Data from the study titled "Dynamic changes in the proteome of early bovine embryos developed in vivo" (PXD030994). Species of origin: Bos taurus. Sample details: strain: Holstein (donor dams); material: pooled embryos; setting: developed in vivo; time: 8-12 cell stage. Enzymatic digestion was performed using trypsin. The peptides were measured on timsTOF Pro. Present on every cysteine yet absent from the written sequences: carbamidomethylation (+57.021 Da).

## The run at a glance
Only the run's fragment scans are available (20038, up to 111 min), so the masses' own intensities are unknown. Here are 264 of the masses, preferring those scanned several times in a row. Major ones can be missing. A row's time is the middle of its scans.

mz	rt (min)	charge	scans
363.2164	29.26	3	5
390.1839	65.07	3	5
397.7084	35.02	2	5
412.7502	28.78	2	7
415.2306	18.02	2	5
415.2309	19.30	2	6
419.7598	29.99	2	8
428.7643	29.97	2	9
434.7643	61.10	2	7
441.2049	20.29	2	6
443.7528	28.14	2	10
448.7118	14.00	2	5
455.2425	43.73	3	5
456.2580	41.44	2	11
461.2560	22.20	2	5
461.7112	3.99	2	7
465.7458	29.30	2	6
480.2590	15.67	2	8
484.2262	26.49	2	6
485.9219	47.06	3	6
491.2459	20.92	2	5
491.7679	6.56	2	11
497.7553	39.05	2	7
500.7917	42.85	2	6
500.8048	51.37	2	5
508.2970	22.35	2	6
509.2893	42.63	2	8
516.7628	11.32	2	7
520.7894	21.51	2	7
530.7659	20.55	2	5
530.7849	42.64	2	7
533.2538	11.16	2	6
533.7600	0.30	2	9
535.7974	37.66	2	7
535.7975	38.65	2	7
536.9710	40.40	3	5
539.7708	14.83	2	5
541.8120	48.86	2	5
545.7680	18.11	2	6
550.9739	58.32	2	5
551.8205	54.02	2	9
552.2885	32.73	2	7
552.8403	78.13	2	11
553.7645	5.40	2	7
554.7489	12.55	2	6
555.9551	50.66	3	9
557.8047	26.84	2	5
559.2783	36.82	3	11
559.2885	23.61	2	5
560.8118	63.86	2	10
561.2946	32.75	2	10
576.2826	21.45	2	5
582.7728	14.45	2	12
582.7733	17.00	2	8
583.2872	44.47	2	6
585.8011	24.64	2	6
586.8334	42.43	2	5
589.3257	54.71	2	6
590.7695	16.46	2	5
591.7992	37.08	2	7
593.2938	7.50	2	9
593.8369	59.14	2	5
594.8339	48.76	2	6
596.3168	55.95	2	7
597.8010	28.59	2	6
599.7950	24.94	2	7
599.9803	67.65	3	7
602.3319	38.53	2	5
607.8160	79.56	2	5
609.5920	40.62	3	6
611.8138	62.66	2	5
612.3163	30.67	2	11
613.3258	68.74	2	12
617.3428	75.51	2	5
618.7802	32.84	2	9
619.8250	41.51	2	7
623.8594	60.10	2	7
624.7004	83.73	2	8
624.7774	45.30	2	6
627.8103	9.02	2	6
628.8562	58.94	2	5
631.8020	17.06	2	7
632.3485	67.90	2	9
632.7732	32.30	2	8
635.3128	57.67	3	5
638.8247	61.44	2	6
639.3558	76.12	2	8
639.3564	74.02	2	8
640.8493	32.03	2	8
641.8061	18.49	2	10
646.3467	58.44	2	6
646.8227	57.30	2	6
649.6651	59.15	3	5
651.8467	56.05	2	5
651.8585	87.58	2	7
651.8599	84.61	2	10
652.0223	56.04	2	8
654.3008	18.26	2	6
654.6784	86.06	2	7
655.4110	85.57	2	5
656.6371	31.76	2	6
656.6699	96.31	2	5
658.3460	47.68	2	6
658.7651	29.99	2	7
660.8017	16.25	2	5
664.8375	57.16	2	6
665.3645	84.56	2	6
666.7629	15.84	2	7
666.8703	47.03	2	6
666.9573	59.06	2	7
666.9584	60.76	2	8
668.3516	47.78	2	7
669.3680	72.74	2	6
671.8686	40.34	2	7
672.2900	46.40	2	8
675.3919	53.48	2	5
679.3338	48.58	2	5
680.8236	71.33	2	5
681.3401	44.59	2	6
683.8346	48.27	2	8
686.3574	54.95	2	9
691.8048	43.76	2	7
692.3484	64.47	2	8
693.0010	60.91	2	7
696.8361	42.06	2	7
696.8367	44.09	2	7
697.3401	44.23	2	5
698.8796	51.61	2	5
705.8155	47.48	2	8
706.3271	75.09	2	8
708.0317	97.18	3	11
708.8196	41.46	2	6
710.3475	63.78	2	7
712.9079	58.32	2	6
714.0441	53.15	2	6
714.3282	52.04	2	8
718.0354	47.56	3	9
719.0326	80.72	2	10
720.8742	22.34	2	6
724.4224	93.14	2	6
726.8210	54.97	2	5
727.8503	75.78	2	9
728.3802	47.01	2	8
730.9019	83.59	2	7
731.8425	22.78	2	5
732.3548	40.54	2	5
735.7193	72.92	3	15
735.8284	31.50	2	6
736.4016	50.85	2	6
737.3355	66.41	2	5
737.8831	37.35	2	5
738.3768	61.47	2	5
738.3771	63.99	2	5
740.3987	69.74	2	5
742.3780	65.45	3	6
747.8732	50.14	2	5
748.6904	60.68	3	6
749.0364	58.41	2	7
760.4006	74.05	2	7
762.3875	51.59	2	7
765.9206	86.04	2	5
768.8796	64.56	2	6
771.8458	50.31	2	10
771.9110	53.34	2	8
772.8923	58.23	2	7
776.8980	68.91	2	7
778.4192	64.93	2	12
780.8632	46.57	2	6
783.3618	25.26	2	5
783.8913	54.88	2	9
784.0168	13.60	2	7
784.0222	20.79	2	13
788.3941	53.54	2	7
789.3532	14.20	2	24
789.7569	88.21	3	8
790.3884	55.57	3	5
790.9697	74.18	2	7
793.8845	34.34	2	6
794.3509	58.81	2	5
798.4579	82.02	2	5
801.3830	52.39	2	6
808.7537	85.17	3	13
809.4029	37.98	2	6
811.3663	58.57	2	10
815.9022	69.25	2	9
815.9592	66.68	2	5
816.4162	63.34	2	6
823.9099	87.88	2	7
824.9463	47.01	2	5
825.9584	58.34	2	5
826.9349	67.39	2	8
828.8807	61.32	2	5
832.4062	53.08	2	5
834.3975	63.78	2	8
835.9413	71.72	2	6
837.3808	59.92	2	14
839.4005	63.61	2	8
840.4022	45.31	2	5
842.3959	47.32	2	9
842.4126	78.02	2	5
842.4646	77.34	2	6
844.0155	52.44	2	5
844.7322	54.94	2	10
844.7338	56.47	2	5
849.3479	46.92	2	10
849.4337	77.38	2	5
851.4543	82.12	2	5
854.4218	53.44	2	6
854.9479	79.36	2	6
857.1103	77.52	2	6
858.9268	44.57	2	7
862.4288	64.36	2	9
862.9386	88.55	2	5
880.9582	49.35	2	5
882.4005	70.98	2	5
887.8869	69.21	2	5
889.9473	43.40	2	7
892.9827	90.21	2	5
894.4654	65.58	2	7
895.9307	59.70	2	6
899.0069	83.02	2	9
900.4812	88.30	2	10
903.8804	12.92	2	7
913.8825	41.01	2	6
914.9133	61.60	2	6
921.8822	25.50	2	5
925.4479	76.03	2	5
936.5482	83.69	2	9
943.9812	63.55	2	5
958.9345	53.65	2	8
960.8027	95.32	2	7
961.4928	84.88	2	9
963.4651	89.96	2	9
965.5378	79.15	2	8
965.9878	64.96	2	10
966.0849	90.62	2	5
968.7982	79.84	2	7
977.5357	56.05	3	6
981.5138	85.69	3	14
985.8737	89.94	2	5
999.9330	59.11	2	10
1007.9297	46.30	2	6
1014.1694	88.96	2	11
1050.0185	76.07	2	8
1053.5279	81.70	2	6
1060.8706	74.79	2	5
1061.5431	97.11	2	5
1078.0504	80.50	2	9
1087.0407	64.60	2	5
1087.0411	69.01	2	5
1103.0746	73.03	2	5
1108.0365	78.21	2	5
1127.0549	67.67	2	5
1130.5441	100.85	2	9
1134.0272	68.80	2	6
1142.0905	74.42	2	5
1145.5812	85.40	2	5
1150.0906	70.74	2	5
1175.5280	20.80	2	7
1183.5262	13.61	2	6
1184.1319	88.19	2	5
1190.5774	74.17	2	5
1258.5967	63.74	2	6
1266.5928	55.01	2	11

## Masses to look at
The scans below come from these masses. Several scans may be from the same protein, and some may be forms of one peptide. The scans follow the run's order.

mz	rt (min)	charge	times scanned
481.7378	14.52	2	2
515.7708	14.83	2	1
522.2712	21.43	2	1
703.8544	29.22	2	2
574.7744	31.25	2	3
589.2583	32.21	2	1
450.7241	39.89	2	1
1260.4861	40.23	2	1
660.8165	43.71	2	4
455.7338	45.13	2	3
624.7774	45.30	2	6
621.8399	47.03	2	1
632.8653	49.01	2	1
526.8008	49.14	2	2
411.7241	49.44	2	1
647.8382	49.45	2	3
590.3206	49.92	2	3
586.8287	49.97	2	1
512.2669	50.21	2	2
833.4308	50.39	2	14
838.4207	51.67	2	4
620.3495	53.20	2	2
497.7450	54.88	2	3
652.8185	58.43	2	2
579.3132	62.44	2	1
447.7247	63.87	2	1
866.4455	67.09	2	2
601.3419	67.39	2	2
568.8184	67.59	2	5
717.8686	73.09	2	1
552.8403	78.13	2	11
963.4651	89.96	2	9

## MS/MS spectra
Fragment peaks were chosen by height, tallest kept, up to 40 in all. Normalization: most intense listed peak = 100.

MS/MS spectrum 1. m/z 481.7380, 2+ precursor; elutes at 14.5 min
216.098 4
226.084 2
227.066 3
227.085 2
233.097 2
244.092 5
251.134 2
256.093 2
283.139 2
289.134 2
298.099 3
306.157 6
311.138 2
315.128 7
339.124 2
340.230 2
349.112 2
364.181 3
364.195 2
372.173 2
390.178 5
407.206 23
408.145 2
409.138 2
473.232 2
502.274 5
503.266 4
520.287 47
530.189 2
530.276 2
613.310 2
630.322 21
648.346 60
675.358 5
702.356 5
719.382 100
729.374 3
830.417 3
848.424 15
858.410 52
Rank 1: NEAQLTMR, very strong, 99%
Source protein: Oviduct-specific glycoprotein (OVGP1, Q28042)
Peak assignments:
* 306.157 = y2
* 407.206 = y3
* 520.287 = y4
* 648.346 = y5
* 719.382 = y6
* 848.424 = y7
* 244.092 = b2
* 315.128 = b3
* 289.134 = y2-NH3
* 390.178 = y3-NH3
* 502.274 = y4-H2O
* 503.266 = y4-NH3
* 702.356 = y6-NH3
* 830.417 = y7-H2O
* 226.084 = b2-H2O
* 227.066 = b2-NH3
* 298.099 = b3-NH3
* 216.098 = a2

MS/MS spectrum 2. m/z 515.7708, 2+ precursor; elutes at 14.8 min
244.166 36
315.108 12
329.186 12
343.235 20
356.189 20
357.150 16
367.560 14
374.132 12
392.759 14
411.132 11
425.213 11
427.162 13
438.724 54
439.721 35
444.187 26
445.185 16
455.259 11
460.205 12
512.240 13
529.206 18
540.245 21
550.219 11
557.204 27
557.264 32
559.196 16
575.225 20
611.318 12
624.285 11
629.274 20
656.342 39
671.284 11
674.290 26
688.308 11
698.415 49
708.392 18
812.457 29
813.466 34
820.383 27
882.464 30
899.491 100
Rank 1: MSNNQIVPK, very strong, 99%
Source protein: Oviduct-specific glycoprotein (OVGP1, Q28042)
Peak assignments:
* 244.166 = y2
* 343.235 = y3
* 698.415 = y6
* 812.457 = y7
* 899.491 = y8
* 575.225 = b5
* 688.308 = b6
* 882.464 = y8-NH3
* 315.108 = b3-H2O
* 671.284 = b6-NH3
* 357.150 = NNQ internal
* 444.187 = SNNQ internal
* 455.259 = NQIV internal

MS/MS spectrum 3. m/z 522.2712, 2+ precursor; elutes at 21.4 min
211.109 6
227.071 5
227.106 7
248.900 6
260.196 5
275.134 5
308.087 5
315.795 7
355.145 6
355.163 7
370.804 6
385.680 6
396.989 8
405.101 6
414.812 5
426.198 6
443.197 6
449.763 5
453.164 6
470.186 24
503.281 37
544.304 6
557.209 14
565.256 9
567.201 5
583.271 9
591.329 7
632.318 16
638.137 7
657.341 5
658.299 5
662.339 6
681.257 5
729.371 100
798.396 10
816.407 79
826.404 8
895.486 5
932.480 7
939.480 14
Rank 1: NLSPEQDIK, very strong, 99%
Source protein: Acyl-coenzyme A thioesterase 9, mitochondrial (ACOT9, Q3SWX2)
Peak assignments:
* 260.196 = y2
* 503.281 = y4
* 632.318 = y5
* 729.371 = y6
* 816.407 = y7
* 798.396 = y7-H2O
* 211.109 = b2-NH3
* 355.163 = PEQ internal
* 470.186 = PEQD internal
* 583.271 = PEQDI internal

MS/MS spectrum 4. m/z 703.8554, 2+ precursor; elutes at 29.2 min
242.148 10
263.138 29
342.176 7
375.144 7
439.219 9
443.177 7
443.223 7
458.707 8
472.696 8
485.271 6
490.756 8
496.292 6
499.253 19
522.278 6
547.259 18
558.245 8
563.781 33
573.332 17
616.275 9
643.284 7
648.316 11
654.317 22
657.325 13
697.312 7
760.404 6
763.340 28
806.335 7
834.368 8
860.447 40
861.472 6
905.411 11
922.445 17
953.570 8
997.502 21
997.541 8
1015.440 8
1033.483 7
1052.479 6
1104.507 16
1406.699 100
Rank 1: VYFHTDAAQAVGK, very strong, 99%
Source protein: Cysteine desulfurase (NFS1, A5PKG4)
Peak assignments:
* 573.332 = y6
* 860.447 = y9
* 997.502 = y10
* 499.253 = y10^2+
* 654.317 = y12^2+
* 263.138 = b2
* 547.259 = b4
* 648.316 = b5
* 763.340 = b6
* 834.368 = b7
* 905.411 = b8
* 1033.483 = b9
* 1104.507 = b10
* 485.271 = y5-NH3
* 563.781 = y11-H2O^2+
* 1406.699 = parent
* 342.176 = AAQA internal

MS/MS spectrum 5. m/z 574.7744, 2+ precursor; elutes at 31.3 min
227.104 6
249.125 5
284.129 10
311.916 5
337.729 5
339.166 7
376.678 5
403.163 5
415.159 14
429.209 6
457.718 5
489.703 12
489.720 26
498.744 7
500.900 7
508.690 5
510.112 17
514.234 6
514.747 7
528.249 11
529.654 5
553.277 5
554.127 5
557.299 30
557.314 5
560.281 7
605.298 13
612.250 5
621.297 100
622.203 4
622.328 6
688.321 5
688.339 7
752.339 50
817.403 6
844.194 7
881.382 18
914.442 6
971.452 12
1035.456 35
Rank 1: IGPEMPTM[Oxidation]TR, very strong, 98%
Source protein: Oviduct-specific glycoprotein (OVGP1, Q28042)
Peak assignments:
* 621.297 = y5
* 752.339 = y6
* 376.678 = y6^2+
* 881.382 = y7
* 489.720 = y8^2+
* 1035.456 = y9
* 528.249 = b5
* 557.299 = y5-CH4SO
* 688.339 = y6-CH4SO
* 914.442 = y8-CH4SO
* 457.718 = y8-CH4SO^2+
* 971.452 = y9-CH4SO
* 227.104 = PE internal

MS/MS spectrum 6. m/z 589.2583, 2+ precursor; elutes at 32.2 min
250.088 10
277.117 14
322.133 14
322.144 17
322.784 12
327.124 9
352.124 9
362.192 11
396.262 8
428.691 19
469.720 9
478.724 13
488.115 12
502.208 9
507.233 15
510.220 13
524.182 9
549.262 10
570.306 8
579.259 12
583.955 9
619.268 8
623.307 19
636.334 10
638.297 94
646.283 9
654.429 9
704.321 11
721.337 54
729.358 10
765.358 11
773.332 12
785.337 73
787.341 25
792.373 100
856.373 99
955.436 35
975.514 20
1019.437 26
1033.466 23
Rank 1: SAYAM[Oxidation]NYWR, very strong, 99%
Source protein: Oviduct-specific glycoprotein (OVGP1, Q28042)
Peak assignments:
* 638.297 = y4
* 785.337 = y5
* 856.373 = y6
* 428.691 = y6^2+
* 1019.437 = y7
* 510.220 = y7^2+
* 507.233 = y3-NH3
* 721.337 = y5-CH4SO
* 792.373 = y6-CH4SO
* 955.436 = y7-CH4SO

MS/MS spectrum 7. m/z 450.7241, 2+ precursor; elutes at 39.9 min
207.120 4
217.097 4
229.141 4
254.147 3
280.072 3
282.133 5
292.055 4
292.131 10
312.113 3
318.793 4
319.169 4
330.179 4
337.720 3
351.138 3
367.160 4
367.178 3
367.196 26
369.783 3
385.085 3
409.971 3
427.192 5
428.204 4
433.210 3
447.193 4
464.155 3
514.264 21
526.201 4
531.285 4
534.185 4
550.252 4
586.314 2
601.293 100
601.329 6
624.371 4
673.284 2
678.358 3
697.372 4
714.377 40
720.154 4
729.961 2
Rank 1: DAISFGYK, very strong, 98%
Source protein: Oviduct-specific glycoprotein (OVGP1, Q28042)
Peak assignments:
* 367.196 = y3
* 514.264 = y4
* 601.293 = y5
* 714.377 = y6
* 292.131 = SFG internal

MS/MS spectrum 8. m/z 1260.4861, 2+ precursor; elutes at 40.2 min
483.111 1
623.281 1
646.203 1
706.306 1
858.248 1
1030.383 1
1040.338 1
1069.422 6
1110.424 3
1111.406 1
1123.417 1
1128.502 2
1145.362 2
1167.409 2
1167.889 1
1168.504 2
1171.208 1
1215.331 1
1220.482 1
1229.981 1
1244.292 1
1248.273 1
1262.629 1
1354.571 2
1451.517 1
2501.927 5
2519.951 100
Rank 1: NADM[Oxidation]SEDMQQDAVDCATQAM[Oxidation]EK, weak, 50%; or NADMSEDM[Oxidation]QQDAVDCATQAM[Oxidation]EK, very weak, 10%; or something unlisted, weak, 40%
Positional isomers that this scan does not fully resolve.
Source protein: Dynein light chain 2, cytoplasmic (DYNLL2, Q3MHR3), if the peptide is right
Peak assignments (best match):
* 1069.422 = y9
* 1168.504 = y10
* 1354.571 = y12
* 1110.424 = y19^2+
* 1451.517 = b13
* 706.306 = y6-NH3
* 646.203 = b6-H2O
* 2519.951 = parent

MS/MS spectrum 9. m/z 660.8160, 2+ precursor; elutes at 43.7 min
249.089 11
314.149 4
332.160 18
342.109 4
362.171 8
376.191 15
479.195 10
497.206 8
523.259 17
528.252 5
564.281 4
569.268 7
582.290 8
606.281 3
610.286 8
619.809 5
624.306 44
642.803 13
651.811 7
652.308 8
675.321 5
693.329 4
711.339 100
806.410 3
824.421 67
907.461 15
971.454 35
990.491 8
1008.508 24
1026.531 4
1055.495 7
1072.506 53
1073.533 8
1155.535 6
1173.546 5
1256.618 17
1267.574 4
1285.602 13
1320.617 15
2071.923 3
Rank 1: FTTM[Oxidation]LSTFSNR, very strong, 99%
Source protein: Oviduct-specific glycoprotein (OVGP1, Q28042)
Peak assignments:
* 376.191 = y3
* 523.259 = y4
* 624.306 = y5
* 711.339 = y6
* 824.421 = y7
* 971.454 = y8
* 1072.506 = y9
* 1173.546 = y10
* 497.206 = b4
* 610.286 = b5
* 693.329 = y6-H2O
* 806.410 = y7-H2O
* 907.461 = y8-CH4SO
* 1008.508 = y9-CH4SO
* 1155.535 = y10-H2O
* 332.160 = b3-H2O
* 479.195 = b4-H2O
* 582.290 = a5
* 651.811 = parent-H2O^2+
* 1320.617 = parent
* 249.089 = TM[Oxidation] internal
* 362.171 = TM[Oxidation]L internal
* 652.308 = parent-H2O^2+ iso1

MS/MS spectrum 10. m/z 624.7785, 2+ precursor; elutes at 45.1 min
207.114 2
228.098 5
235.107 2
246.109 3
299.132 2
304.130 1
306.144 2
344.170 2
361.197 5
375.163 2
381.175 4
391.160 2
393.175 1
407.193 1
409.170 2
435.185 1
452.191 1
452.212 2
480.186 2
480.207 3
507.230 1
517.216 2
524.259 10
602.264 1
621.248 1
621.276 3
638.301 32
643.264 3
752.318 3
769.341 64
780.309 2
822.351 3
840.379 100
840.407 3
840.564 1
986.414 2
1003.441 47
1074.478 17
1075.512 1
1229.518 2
Rank 1: SSAYAMNYWR, very strong, 99%
Source protein: Oviduct-specific glycoprotein (OVGP1, Q28042)
Peak assignments:
* 361.197 = y2
* 524.259 = y3
* 638.301 = y4
* 769.341 = y5
* 840.379 = y6
* 1003.441 = y7
* 1074.478 = y8
* 246.109 = b3
* 409.170 = b4
* 480.207 = b5
* 344.170 = y2-NH3
* 507.230 = y3-NH3
* 621.276 = y4-NH3
* 752.318 = y5-NH3
* 986.414 = y7-NH3
* 228.098 = b3-H2O
* 391.160 = b4-H2O
* 381.175 = a4
* 452.212 = a5
* 235.107 = AY internal
* 306.144 = AYA internal
* 393.175 = SAYA internal
* 480.186 = YAMN internal

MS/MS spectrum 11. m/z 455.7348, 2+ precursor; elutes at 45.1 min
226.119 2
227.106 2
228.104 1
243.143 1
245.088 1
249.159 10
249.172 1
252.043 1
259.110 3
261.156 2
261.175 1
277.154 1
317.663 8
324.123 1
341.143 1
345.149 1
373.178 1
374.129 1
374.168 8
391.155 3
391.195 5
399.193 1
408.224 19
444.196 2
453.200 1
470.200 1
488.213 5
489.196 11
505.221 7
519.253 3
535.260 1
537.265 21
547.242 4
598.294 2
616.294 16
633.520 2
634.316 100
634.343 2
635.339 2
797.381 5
Rank 1: LYPEFNK, very strong, 99%
Source protein: Oviduct-specific glycoprotein (OVGP1, Q28042)
Peak assignments:
* 261.156 = y2
* 408.224 = y3
* 537.265 = y4
* 634.316 = y5
* 317.663 = y5^2+
* 797.381 = y6
* 399.193 = y6^2+
* 277.154 = b2
* 243.143 = y2-H2O
* 391.195 = y3-NH3
* 519.253 = y4-H2O
* 249.159 = a2
* 374.168 = PEF internal
* 488.213 = PEFN internal

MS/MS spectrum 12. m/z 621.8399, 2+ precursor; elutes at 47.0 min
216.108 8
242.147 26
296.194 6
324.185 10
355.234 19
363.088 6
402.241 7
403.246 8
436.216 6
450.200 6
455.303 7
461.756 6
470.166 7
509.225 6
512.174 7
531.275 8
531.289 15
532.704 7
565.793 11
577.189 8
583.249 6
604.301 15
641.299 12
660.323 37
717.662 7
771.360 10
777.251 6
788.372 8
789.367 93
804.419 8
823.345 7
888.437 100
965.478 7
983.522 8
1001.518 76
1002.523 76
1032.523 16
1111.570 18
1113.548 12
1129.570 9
Rank 1: IQLVEEELNR, very strong, 99%
Source protein: a variant or close relative of Isoform 2 of Tropomyosin alpha-3 chain (TPM3, Q5KR47-2)
Peak assignments:
* 402.241 = y3
* 531.289 = y4
* 660.323 = y5
* 789.367 = y6
* 888.437 = y7
* 1001.518 = y8
* 1129.570 = y9
* 242.147 = b2
* 355.234 = b3
* 771.360 = y6-H2O
* 436.216 = y7-NH3^2+
* 983.522 = y8-H2O
* 1111.570 = y9-H2O
* 1002.523 = y8 iso1

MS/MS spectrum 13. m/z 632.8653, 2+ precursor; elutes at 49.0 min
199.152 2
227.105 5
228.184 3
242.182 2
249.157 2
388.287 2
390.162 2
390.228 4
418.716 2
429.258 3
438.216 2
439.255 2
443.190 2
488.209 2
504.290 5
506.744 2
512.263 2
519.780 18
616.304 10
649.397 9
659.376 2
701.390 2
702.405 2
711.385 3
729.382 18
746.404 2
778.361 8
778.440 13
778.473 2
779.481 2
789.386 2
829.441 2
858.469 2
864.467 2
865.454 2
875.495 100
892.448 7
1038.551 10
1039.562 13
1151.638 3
Rank 1: ILYPEFNKLK, very strong, 99%
Source protein: Oviduct-specific glycoprotein (OVGP1, Q28042)
Peak assignments:
* 388.287 = y3
* 649.397 = y5
* 778.440 = y6
* 875.495 = y7
* 1038.551 = y8
* 519.780 = y8^2+
* 1151.638 = y9
* 242.182 = y2-H2O
* 858.469 = y7-NH3
* 390.162 = YPE internal
* 488.209 = PEFN internal
* 616.304 = PEFNK internal
* 729.382 = PEFNKL internal

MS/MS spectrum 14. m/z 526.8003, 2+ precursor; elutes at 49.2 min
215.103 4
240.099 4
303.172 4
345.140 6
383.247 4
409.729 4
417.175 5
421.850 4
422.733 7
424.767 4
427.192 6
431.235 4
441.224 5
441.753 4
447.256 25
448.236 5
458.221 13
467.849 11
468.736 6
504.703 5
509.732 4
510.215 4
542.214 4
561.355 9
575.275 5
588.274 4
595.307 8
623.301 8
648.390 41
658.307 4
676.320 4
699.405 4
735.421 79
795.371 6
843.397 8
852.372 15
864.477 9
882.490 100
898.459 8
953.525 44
Rank 1: VAFSSTSLLK, very strong, 99%
Source protein: Acyl-coenzyme A thioesterase 9, mitochondrial (ACOT9, Q3SWX2)
Peak assignments:
* 561.355 = y5
* 648.390 = y6
* 735.421 = y7
* 882.490 = y8
* 953.525 = y9
* 864.477 = y8-H2O
* 575.275 = b6-H2O

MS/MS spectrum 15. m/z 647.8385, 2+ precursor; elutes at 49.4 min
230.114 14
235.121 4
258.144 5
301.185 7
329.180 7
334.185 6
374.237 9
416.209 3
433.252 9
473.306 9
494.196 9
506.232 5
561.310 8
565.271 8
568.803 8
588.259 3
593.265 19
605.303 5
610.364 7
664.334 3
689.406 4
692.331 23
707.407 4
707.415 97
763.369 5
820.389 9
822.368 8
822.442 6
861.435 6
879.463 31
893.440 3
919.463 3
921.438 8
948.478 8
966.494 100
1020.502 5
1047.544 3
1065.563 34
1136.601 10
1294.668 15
Rank 1: SAAVSGDPHVVQK, very strong, 99%
Source protein: Oviduct-specific glycoprotein (OVGP1, Q28042)
Peak assignments:
* 374.237 = y3
* 473.306 = y4
* 610.364 = y5
* 707.415 = y6
* 822.442 = y7
* 879.463 = y8
* 966.494 = y9
* 1065.563 = y10
* 1136.601 = y11
* 568.803 = y11^2+
* 230.114 = b3
* 329.180 = b4
* 416.209 = b5
* 588.259 = b7
* 822.368 = b9
* 921.438 = b10
* 1020.502 = b11
* 258.144 = y2-NH3
* 948.478 = y9-H2O
* 1047.544 = y10-H2O
* 301.185 = a4
* 893.440 = a10
* 1294.668 = parent
* 334.185 = PHV internal
* 433.252 = PHVV internal
* 561.310 = PHVVQ internal

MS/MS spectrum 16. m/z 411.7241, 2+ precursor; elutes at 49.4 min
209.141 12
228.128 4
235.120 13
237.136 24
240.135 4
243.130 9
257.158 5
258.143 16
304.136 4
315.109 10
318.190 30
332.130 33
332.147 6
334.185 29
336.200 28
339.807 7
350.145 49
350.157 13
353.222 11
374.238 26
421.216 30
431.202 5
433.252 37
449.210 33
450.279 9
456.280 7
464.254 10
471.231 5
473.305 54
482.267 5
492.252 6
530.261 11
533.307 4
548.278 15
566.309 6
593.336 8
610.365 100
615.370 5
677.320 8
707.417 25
Against scan 15, this peptide measures about 472.23 Da lighter. Shared peaks include scan 15's y3, y4, y5 and y6. Shifted by that mass: scan 15's b9 to 350.145 (b3 here), b10 to 449.210 (b4 here), b11 to 548.278 (b5 here).
Rank 1: DPHVVQK, very strong, 99%
Source protein: Oviduct-specific glycoprotein (OVGP1, Q28042)
Peak assignments:
* 374.238 = y3
* 473.305 = y4
* 610.365 = y5
* 707.417 = y6
* 350.145 = b3
* 449.210 = b4
* 548.278 = b5
* 257.158 = y2-H2O
* 258.143 = y2-NH3
* 456.280 = y4-NH3
* 593.336 = y5-NH3
* 332.130 = b3-H2O
* 431.202 = b4-H2O
* 421.216 = a4
* 235.120 = PH internal
* 334.185 = PHV internal
* 336.200 = HVV internal
* 433.252 = PHVV internal

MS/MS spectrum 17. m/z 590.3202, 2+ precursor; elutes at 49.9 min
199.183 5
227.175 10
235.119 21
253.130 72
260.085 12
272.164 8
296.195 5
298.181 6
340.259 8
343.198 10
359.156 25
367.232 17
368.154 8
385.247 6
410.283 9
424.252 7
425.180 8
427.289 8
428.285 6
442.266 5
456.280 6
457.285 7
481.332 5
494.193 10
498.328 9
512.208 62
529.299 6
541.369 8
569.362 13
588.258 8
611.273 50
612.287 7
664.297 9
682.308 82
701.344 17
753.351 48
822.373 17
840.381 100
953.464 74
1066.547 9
Rank 1: LLLSAAVSGDPH, very strong, 99%
Source protein: Oviduct-specific glycoprotein (OVGP1, Q28042)
Peak assignments:
* 253.130 = y2
* 368.154 = y3
* 425.180 = y4
* 512.208 = y5
* 611.273 = y6
* 682.308 = y7
* 753.351 = y8
* 840.381 = y9
* 953.464 = y10
* 1066.547 = y11
* 227.175 = b2
* 340.259 = b3
* 427.289 = b4
* 498.328 = b5
* 569.362 = b6
* 235.119 = y2-H2O
* 494.193 = y5-H2O
* 664.297 = y7-H2O
* 822.373 = y9-H2O
* 199.183 = a2
* 541.369 = a6
* 260.085 = SGD internal
* 343.198 = LSAA internal
* 359.156 = VSGD internal

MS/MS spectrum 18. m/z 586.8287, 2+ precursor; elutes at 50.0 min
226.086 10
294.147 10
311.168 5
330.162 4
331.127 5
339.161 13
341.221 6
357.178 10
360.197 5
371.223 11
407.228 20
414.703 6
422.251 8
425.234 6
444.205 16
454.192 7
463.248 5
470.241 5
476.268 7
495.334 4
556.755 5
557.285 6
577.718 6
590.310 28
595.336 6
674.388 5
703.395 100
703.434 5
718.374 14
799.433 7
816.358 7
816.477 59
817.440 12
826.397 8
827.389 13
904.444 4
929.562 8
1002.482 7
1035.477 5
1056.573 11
Rank 1: ENLILNSELK, very strong, 99%
Source protein: Phosphatase and actin regulator (PHACTR3, A0AAA9TI87)
Peak assignments:
* 476.268 = y4
* 590.310 = y5
* 703.395 = y6
* 816.477 = y7
* 929.562 = y8
* 357.178 = b3
* 371.223 = y3-H2O
* 339.161 = b3-H2O
* 330.162 = SEL internal
* 444.205 = LNSE internal

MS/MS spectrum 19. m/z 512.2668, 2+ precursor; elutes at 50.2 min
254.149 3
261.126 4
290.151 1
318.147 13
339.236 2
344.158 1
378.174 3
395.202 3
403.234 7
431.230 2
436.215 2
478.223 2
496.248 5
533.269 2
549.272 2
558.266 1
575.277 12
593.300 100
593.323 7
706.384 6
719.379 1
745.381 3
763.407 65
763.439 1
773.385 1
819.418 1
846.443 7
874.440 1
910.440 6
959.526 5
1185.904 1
Rank 1: LM[Oxidation]GLPTYGR, very strong, 99%
Source protein: Oviduct-specific glycoprotein (OVGP1, Q28042)
Peak assignments:
* 395.202 = y3
* 496.248 = y4
* 593.300 = y5
* 706.384 = y6
* 763.407 = y7
* 910.440 = y8
* 261.126 = b2
* 318.147 = b3
* 431.230 = b4
* 378.174 = y3-NH3
* 846.443 = y8-CH4SO
* 254.149 = b3-CH4SO
* 290.151 = a3
* 403.234 = a4

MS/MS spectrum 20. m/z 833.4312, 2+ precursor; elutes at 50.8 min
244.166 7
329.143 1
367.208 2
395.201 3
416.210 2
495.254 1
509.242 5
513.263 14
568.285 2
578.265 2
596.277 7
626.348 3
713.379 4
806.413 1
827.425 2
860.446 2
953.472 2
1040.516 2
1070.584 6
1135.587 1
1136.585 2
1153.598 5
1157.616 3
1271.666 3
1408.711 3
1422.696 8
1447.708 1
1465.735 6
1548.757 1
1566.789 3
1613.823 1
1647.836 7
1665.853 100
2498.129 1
Rank 1: VTGHNSPLFSLPGDPK, very strong, 99%
Source protein: Oviduct-specific glycoprotein (OVGP1, Q28042)
Peak assignments:
* 244.166 = y2
* 416.210 = y4
* 513.263 = y5
* 626.348 = y6
* 713.379 = y7
* 860.446 = y8
* 1070.584 = y10
* 1157.616 = y11
* 1271.666 = y12
* 1408.711 = y13
* 1465.735 = y14
* 1566.789 = y15
* 395.201 = b4
* 509.242 = b5
* 596.277 = b6
* 806.413 = b8
* 953.472 = b9
* 1040.516 = b10
* 1153.598 = b11
* 1422.696 = b14
* 495.254 = y5-H2O
* 1447.708 = y14-H2O
* 1548.757 = y15-H2O
* 578.265 = b6-H2O
* 1135.587 = b11-H2O
* 1136.585 = b11-NH3
* 367.208 = a4
* 568.285 = a6
* 1665.853 = parent

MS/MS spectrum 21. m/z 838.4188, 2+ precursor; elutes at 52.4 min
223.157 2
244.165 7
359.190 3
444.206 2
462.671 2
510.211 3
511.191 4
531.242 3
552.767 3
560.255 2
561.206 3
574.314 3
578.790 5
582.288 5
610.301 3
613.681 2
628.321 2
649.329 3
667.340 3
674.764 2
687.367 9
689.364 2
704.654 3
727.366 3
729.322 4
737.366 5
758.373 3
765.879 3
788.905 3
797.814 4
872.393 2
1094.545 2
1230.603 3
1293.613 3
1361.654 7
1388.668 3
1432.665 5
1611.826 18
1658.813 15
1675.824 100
Rank 1: TTIHEM[Oxidation]FLNTLDPK, strong, 90%
Source protein: Acyl-coenzyme A thioesterase 9, mitochondrial (ACOT9, Q3SWX2)
Peak assignments:
* 244.165 = y2
* 359.190 = y3
* 687.367 = y6
* 1094.545 = y9
* 737.366 = y12^2+
* 582.288 = b5
* 729.322 = b6
* 1432.665 = b12
* 1675.824 = parent

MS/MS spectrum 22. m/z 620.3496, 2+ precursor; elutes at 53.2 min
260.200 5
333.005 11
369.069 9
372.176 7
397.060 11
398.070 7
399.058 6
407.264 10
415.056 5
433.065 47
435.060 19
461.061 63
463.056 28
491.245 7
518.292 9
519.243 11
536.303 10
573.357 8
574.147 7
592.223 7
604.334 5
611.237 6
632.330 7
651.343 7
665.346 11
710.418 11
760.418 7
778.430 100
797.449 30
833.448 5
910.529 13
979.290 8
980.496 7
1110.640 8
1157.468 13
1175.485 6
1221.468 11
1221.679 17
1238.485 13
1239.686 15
Rank 1: ESLLSHAIELK, strong, 90%
Source protein: Phospholipase A-2-activating protein (PLAA, A7Z055)
Peak assignments:
* 260.200 = y2
* 573.357 = y5
* 710.418 = y6
* 797.449 = y7
* 910.529 = y8
* 1110.640 = y10
* 980.496 = b9
* 833.448 = b8-H2O
* 1239.686 = parent

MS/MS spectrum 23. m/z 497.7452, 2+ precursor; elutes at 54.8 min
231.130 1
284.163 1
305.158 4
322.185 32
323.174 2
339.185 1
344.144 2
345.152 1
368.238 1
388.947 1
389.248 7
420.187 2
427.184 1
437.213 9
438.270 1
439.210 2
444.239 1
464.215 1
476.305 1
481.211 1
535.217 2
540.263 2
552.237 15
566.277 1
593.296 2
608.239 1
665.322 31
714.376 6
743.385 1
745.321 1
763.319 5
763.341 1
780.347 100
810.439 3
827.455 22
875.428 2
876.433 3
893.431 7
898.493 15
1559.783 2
Rank 1: TLDLDDFR, very strong, 99%
Source protein: Oviduct-specific glycoprotein (OVGP1, Q28042)
Peak assignments:
* 322.185 = y2
* 437.213 = y3
* 552.237 = y4
* 665.322 = y5
* 780.347 = y6
* 893.431 = y7
* 305.158 = y2-NH3
* 420.187 = y3-NH3
* 535.217 = y4-NH3
* 763.319 = y6-NH3
* 875.428 = y7-H2O
* 540.263 = b5-H2O
* 344.144 = DLD internal

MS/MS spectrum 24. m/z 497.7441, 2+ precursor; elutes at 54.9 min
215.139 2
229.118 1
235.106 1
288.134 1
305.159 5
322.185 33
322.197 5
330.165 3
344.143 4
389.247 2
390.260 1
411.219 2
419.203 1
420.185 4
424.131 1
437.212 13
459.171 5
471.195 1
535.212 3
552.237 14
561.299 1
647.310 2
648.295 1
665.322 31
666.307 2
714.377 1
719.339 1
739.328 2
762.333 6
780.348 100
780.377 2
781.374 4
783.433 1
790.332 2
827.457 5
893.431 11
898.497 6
The same precursor as scan 23 and at about the same time. The peaks in common include scan 23's y2, y3, y4, y5, y6 and y7.
Rank 1: TLDLDDFR, very strong, 99%
Source protein: Oviduct-specific glycoprotein (OVGP1, Q28042)
Peak assignments:
* 322.185 = y2
* 437.212 = y3
* 552.237 = y4
* 665.322 = y5
* 780.348 = y6
* 893.431 = y7
* 215.139 = b2
* 330.165 = b3
* 305.159 = y2-NH3
* 419.203 = y3-H2O
* 420.185 = y3-NH3
* 535.212 = y4-NH3
* 647.310 = y5-H2O
* 648.295 = y5-NH3
* 762.333 = y6-H2O
* 229.118 = LD internal
* 344.143 = DLD internal
* 459.171 = DLDD internal

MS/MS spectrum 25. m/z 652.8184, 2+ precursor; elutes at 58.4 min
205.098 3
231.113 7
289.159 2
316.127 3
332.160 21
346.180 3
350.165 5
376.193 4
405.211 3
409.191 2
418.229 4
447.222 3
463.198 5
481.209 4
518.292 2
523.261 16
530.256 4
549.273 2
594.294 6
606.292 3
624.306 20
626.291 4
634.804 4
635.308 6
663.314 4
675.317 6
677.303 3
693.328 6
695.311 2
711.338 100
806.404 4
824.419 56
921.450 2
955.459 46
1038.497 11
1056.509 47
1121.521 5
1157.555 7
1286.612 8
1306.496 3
Compared with scan 9, this peptide measures about 16.00 Da lighter. The peaks in common include that scan's y3, y4, y5, y6 and y7. Shifted by that mass: that scan's b4 to 481.209, b5 to 594.294, y8 to 955.459, y9 to 1056.509, y10 to 1157.555.
Rank 1: FTTMLSTFSNR, very strong, 99%
Source protein: Oviduct-specific glycoprotein (OVGP1, Q28042)
Peak assignments:
* 289.159 = y2
* 376.193 = y3
* 523.261 = y4
* 624.306 = y5
* 711.338 = y6
* 824.419 = y7
* 955.459 = y8
* 1056.509 = y9
* 1157.555 = y10
* 350.165 = b3
* 481.209 = b4
* 594.294 = b5
* 606.292 = y5-H2O
* 693.328 = y6-H2O
* 806.404 = y7-H2O
* 1038.497 = y9-H2O
* 231.113 = b2-H2O
* 332.160 = b3-H2O
* 463.198 = b4-H2O
* 663.314 = b6-H2O
* 346.180 = TML internal
* 447.222 = TTML internal

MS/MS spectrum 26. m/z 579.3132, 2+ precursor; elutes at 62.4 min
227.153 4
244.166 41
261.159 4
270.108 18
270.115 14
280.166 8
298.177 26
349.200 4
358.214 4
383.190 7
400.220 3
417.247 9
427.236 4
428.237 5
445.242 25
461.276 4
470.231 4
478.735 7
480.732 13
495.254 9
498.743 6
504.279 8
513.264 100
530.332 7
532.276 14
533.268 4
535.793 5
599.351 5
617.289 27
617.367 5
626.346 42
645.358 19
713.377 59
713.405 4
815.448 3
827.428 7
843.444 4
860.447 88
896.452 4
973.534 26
Compared with scan 20, this peptide measures about 508.24 Da lighter. Shared peaks include scan 20's y2, y5, y6, y7 and y8. Moved by the same mass: scan 20's b8 to 298.177 (b3 here), b9 to 445.242 (b4 here), b10 to 532.276 (b5 here), b11 to 645.358 (b6 here).
Rank 1: SPLFSLPGDPK, very strong, 99%
Source protein: Oviduct-specific glycoprotein (OVGP1, Q28042)
Peak assignments:
* 244.166 = y2
* 513.264 = y5
* 626.346 = y6
* 713.377 = y7
* 860.447 = y8
* 973.534 = y9
* 535.793 = y10^2+
* 298.177 = b3
* 445.242 = b4
* 532.276 = b5
* 645.358 = b6
* 495.254 = y5-H2O
* 280.166 = b3-H2O
* 427.236 = b4-H2O
* 896.452 = b9-H2O
* 417.247 = a4
* 504.279 = a5
* 617.367 = a6
* 261.159 = LF internal
* 270.108 = PGD internal
* 383.190 = LPGD internal
* 461.276 = LFSL internal

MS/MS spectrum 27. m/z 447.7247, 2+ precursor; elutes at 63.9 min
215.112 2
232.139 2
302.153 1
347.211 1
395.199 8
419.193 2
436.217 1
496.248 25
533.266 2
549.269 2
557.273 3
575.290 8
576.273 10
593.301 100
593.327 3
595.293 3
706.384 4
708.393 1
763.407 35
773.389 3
Relative to scan 19, this peptide measures about 129.08 Da lighter. The peaks in common include that scan's y3, y4, y5, y6 and y7. Shifted by that mass: that scan's b4 to 302.153 (b3 here).
Rank 1: MGLPTYGR, very strong, 99%
Source protein: Oviduct-specific glycoprotein (OVGP1, Q28042)
Peak assignments:
* 232.139 = y2
* 395.199 = y3
* 496.248 = y4
* 593.301 = y5
* 706.384 = y6
* 763.407 = y7
* 302.153 = b3
* 215.112 = y2-NH3
* 575.290 = y5-H2O
* 576.273 = y5-NH3
* 419.193 = PTYG internal

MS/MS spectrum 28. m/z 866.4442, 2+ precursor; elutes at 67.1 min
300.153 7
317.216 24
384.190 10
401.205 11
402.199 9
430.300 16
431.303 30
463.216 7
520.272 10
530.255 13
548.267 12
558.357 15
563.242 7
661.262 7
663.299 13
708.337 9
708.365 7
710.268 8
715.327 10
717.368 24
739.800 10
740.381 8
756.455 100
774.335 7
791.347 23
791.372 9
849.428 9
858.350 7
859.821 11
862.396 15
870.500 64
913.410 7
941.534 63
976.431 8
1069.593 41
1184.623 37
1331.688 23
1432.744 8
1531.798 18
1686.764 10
Rank 1: EAVTFDQANPTQILGK, very strong, 99%
Source protein: Phospholipase A-2-activating protein (PLAA, A7Z055)
Peak assignments:
* 317.216 = y3
* 430.300 = y4
* 558.357 = y5
* 756.455 = y7
* 870.500 = y8
* 941.534 = y9
* 1069.593 = y10
* 1184.623 = y11
* 1331.688 = y12
* 1432.744 = y13
* 1531.798 = y14
* 300.153 = b3
* 401.205 = b4
* 548.267 = b5
* 663.299 = b6
* 791.347 = b7
* 862.396 = b8
* 976.431 = b9
* 708.365 = y13-NH3^2+
* 530.255 = b5-H2O
* 774.335 = b7-NH3
* 520.272 = a5
* 463.216 = VTFD internal

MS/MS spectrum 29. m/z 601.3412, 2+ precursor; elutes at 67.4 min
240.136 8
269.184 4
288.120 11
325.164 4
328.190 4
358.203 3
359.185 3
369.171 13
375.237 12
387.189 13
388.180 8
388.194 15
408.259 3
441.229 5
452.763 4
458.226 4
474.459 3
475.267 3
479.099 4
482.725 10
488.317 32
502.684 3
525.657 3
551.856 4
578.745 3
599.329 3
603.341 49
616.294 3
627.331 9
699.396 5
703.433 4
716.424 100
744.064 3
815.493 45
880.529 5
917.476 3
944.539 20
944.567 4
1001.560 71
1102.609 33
Rank 1: VTGEVLDILSR, very strong, 99%
Source protein: Flotillin-1 (FLOT1, Q08DN8)
Peak assignments:
* 375.237 = y3
* 488.317 = y4
* 603.341 = y5
* 716.424 = y6
* 815.493 = y7
* 408.259 = y7^2+
* 944.539 = y8
* 1001.560 = y9
* 1102.609 = y10
* 387.189 = b4
* 599.329 = b6
* 358.203 = y3-NH3
* 699.396 = y6-NH3
* 240.136 = b3-H2O
* 369.171 = b4-H2O
* 288.120 = TGE internal

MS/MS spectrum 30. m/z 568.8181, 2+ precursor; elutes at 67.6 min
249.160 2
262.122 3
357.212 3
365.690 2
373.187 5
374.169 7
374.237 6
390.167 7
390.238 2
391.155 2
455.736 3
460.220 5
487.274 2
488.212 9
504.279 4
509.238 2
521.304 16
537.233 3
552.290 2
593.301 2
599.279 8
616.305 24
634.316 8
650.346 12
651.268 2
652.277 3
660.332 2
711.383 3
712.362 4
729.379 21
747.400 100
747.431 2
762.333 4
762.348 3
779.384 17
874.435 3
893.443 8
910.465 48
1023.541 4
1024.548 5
Relative to scan 13, this peptide measures about 128.09 Da lighter. Shifted by that mass, divided by the ion's charge: that scan's y5 to 521.304 (y4 here), y6 to 650.346 (y5 here), y7 to 747.400 (y6 here), y8 to 910.465 (y7 here), y8^2+ to 455.736 (y7^2+ here).
Rank 1: ILYPEFNKL, very strong, 99%
Source protein: Oviduct-specific glycoprotein (OVGP1, Q28042)
Peak assignments:
* 374.237 = y3
* 521.304 = y4
* 650.346 = y5
* 747.400 = y6
* 910.465 = y7
* 455.736 = y7^2+
* 1023.541 = y8
* 390.238 = b3
* 357.212 = y3-NH3
* 504.279 = y4-NH3
* 729.379 = y6-H2O
* 365.690 = y6-NH3^2+
* 893.443 = y7-NH3
* 374.169 = PEF internal
* 488.212 = PEFN internal
* 537.233 = YPEF internal
* 616.305 = PEFNK internal
* 1024.548 = y8 iso1

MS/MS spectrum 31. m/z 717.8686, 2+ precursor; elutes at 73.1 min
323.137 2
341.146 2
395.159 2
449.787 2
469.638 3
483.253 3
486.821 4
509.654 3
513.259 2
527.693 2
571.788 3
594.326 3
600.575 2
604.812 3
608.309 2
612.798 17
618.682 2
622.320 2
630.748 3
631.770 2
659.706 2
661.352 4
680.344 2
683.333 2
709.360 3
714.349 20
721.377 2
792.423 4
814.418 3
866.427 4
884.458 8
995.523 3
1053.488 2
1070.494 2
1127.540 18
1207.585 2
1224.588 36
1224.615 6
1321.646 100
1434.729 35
Rank 1: LPPGGEAVATETHR, very strong, 99%
Source protein: Oviduct-specific glycoprotein (OVGP1, Q28042)
Peak assignments:
* 714.349 = y6
* 884.458 = y8
* 1127.540 = y11
* 1224.588 = y12
* 612.798 = y12^2+
* 1321.646 = y13
* 622.320 = b7
* 721.377 = b8
* 792.423 = b9
* 1053.488 = y10-NH3
* 1207.585 = y12-NH3
* 594.326 = a7
* 709.360 = parent-NH3^2+
* 1434.729 = parent
* 341.146 = PGGE internal

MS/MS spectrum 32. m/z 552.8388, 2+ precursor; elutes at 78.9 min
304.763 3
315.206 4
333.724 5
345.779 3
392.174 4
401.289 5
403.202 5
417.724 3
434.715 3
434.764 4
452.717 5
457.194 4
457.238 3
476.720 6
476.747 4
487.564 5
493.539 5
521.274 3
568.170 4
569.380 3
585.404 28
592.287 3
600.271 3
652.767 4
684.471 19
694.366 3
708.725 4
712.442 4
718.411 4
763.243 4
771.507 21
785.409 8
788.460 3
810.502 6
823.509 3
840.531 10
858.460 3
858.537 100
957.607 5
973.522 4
Rank 1: FVSSVIALLR, very strong, 99%
Source protein: Oviduct-specific glycoprotein (OVGP1, Q28042)
Peak assignments:
* 401.289 = y3
* 585.404 = y5
* 684.471 = y6
* 771.507 = y7
* 858.537 = y8
* 957.607 = y9
* 840.531 = y8-H2O
* 403.202 = b4-H2O

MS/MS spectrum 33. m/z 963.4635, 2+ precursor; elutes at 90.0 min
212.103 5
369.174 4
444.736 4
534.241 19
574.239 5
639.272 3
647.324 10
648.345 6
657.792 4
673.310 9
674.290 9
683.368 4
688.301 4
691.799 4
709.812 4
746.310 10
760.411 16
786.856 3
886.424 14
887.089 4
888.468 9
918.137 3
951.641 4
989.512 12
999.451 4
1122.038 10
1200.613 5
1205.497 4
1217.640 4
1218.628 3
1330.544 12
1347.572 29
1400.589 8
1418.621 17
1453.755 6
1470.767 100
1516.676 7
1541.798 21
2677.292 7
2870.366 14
Rank 1: unassigned

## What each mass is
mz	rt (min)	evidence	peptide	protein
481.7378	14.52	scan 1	NEAQLTMR	OVGP1
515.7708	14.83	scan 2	MSNNQIVPK	OVGP1
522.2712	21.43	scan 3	NLSPEQDIK	ACOT9
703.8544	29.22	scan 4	VYFHTDAAQAVGK	NFS1
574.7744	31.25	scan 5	IGPEMPTM[Oxidation]TR	OVGP1
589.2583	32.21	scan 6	SAYAM[Oxidation]NYWR	OVGP1
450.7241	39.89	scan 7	DAISFGYK	OVGP1
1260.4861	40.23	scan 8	NADM[Oxidation]SEDMQQDAVDCATQAM[Oxidation]EK (only a guess)	DYNLL2, if the peptide is right
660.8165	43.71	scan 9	FTTM[Oxidation]LSTFSNR	OVGP1
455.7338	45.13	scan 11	LYPEFNK	OVGP1
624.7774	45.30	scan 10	SSAYAMNYWR	OVGP1
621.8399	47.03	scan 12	IQLVEEELNR	a variant or close relative of TPM3
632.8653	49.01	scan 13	ILYPEFNKLK	OVGP1
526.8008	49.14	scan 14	VAFSSTSLLK	ACOT9
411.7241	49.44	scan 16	DPHVVQK	OVGP1
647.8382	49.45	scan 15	SAAVSGDPHVVQK	OVGP1
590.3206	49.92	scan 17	LLLSAAVSGDPH	OVGP1
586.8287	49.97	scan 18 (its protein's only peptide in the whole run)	ENLILNSELK	PHACTR3 (rests on one peptide)
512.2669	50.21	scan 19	LM[Oxidation]GLPTYGR	OVGP1
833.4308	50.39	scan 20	VTGHNSPLFSLPGDPK	OVGP1
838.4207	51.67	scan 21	TTIHEM[Oxidation]FLNTLDPK	ACOT9
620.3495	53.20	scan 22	ESLLSHAIELK	PLAA
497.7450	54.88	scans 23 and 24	TLDLDDFR	OVGP1
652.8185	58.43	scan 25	FTTMLSTFSNR	OVGP1
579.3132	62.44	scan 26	SPLFSLPGDPK	OVGP1
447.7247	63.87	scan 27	MGLPTYGR	OVGP1
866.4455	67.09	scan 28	EAVTFDQANPTQILGK	PLAA
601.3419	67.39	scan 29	VTGEVLDILSR	FLOT1
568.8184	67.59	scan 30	ILYPEFNKL	OVGP1
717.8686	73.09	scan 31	LPPGGEAVATETHR	OVGP1
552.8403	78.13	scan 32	FVSSVIALLR	OVGP1
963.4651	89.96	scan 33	unassigned	-

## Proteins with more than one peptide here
- Scans 1, 2, 5, 6, 7, 9, 10, 11, 13, 15, 16, 17, 19, 20, 23, 24, 25, 26, 27, 30, 31 and 32: 20 peptides of Oviduct-specific glycoprotein (OVGP1, Q28042). These scans cover residues 58-66, 73-82, 104-114, 117-126, 166-173, 176-191, 219-244, 254-262, 330-337, 353-360, 403-412 and 421-434 of its 537 residues.
- Scans 3, 14 and 21: 3 peptides of Acyl-coenzyme A thioesterase 9, mitochondrial (ACOT9, Q3SWX2). These scans cover residues 156-164, 239-248 and 257-270 of its 437 residues.
- Scans 22 and 28: 2 peptides of Phospholipase A-2-activating protein (PLAA, A7Z055). These scans cover residues 540-555 and 682-692 of its 796 residues.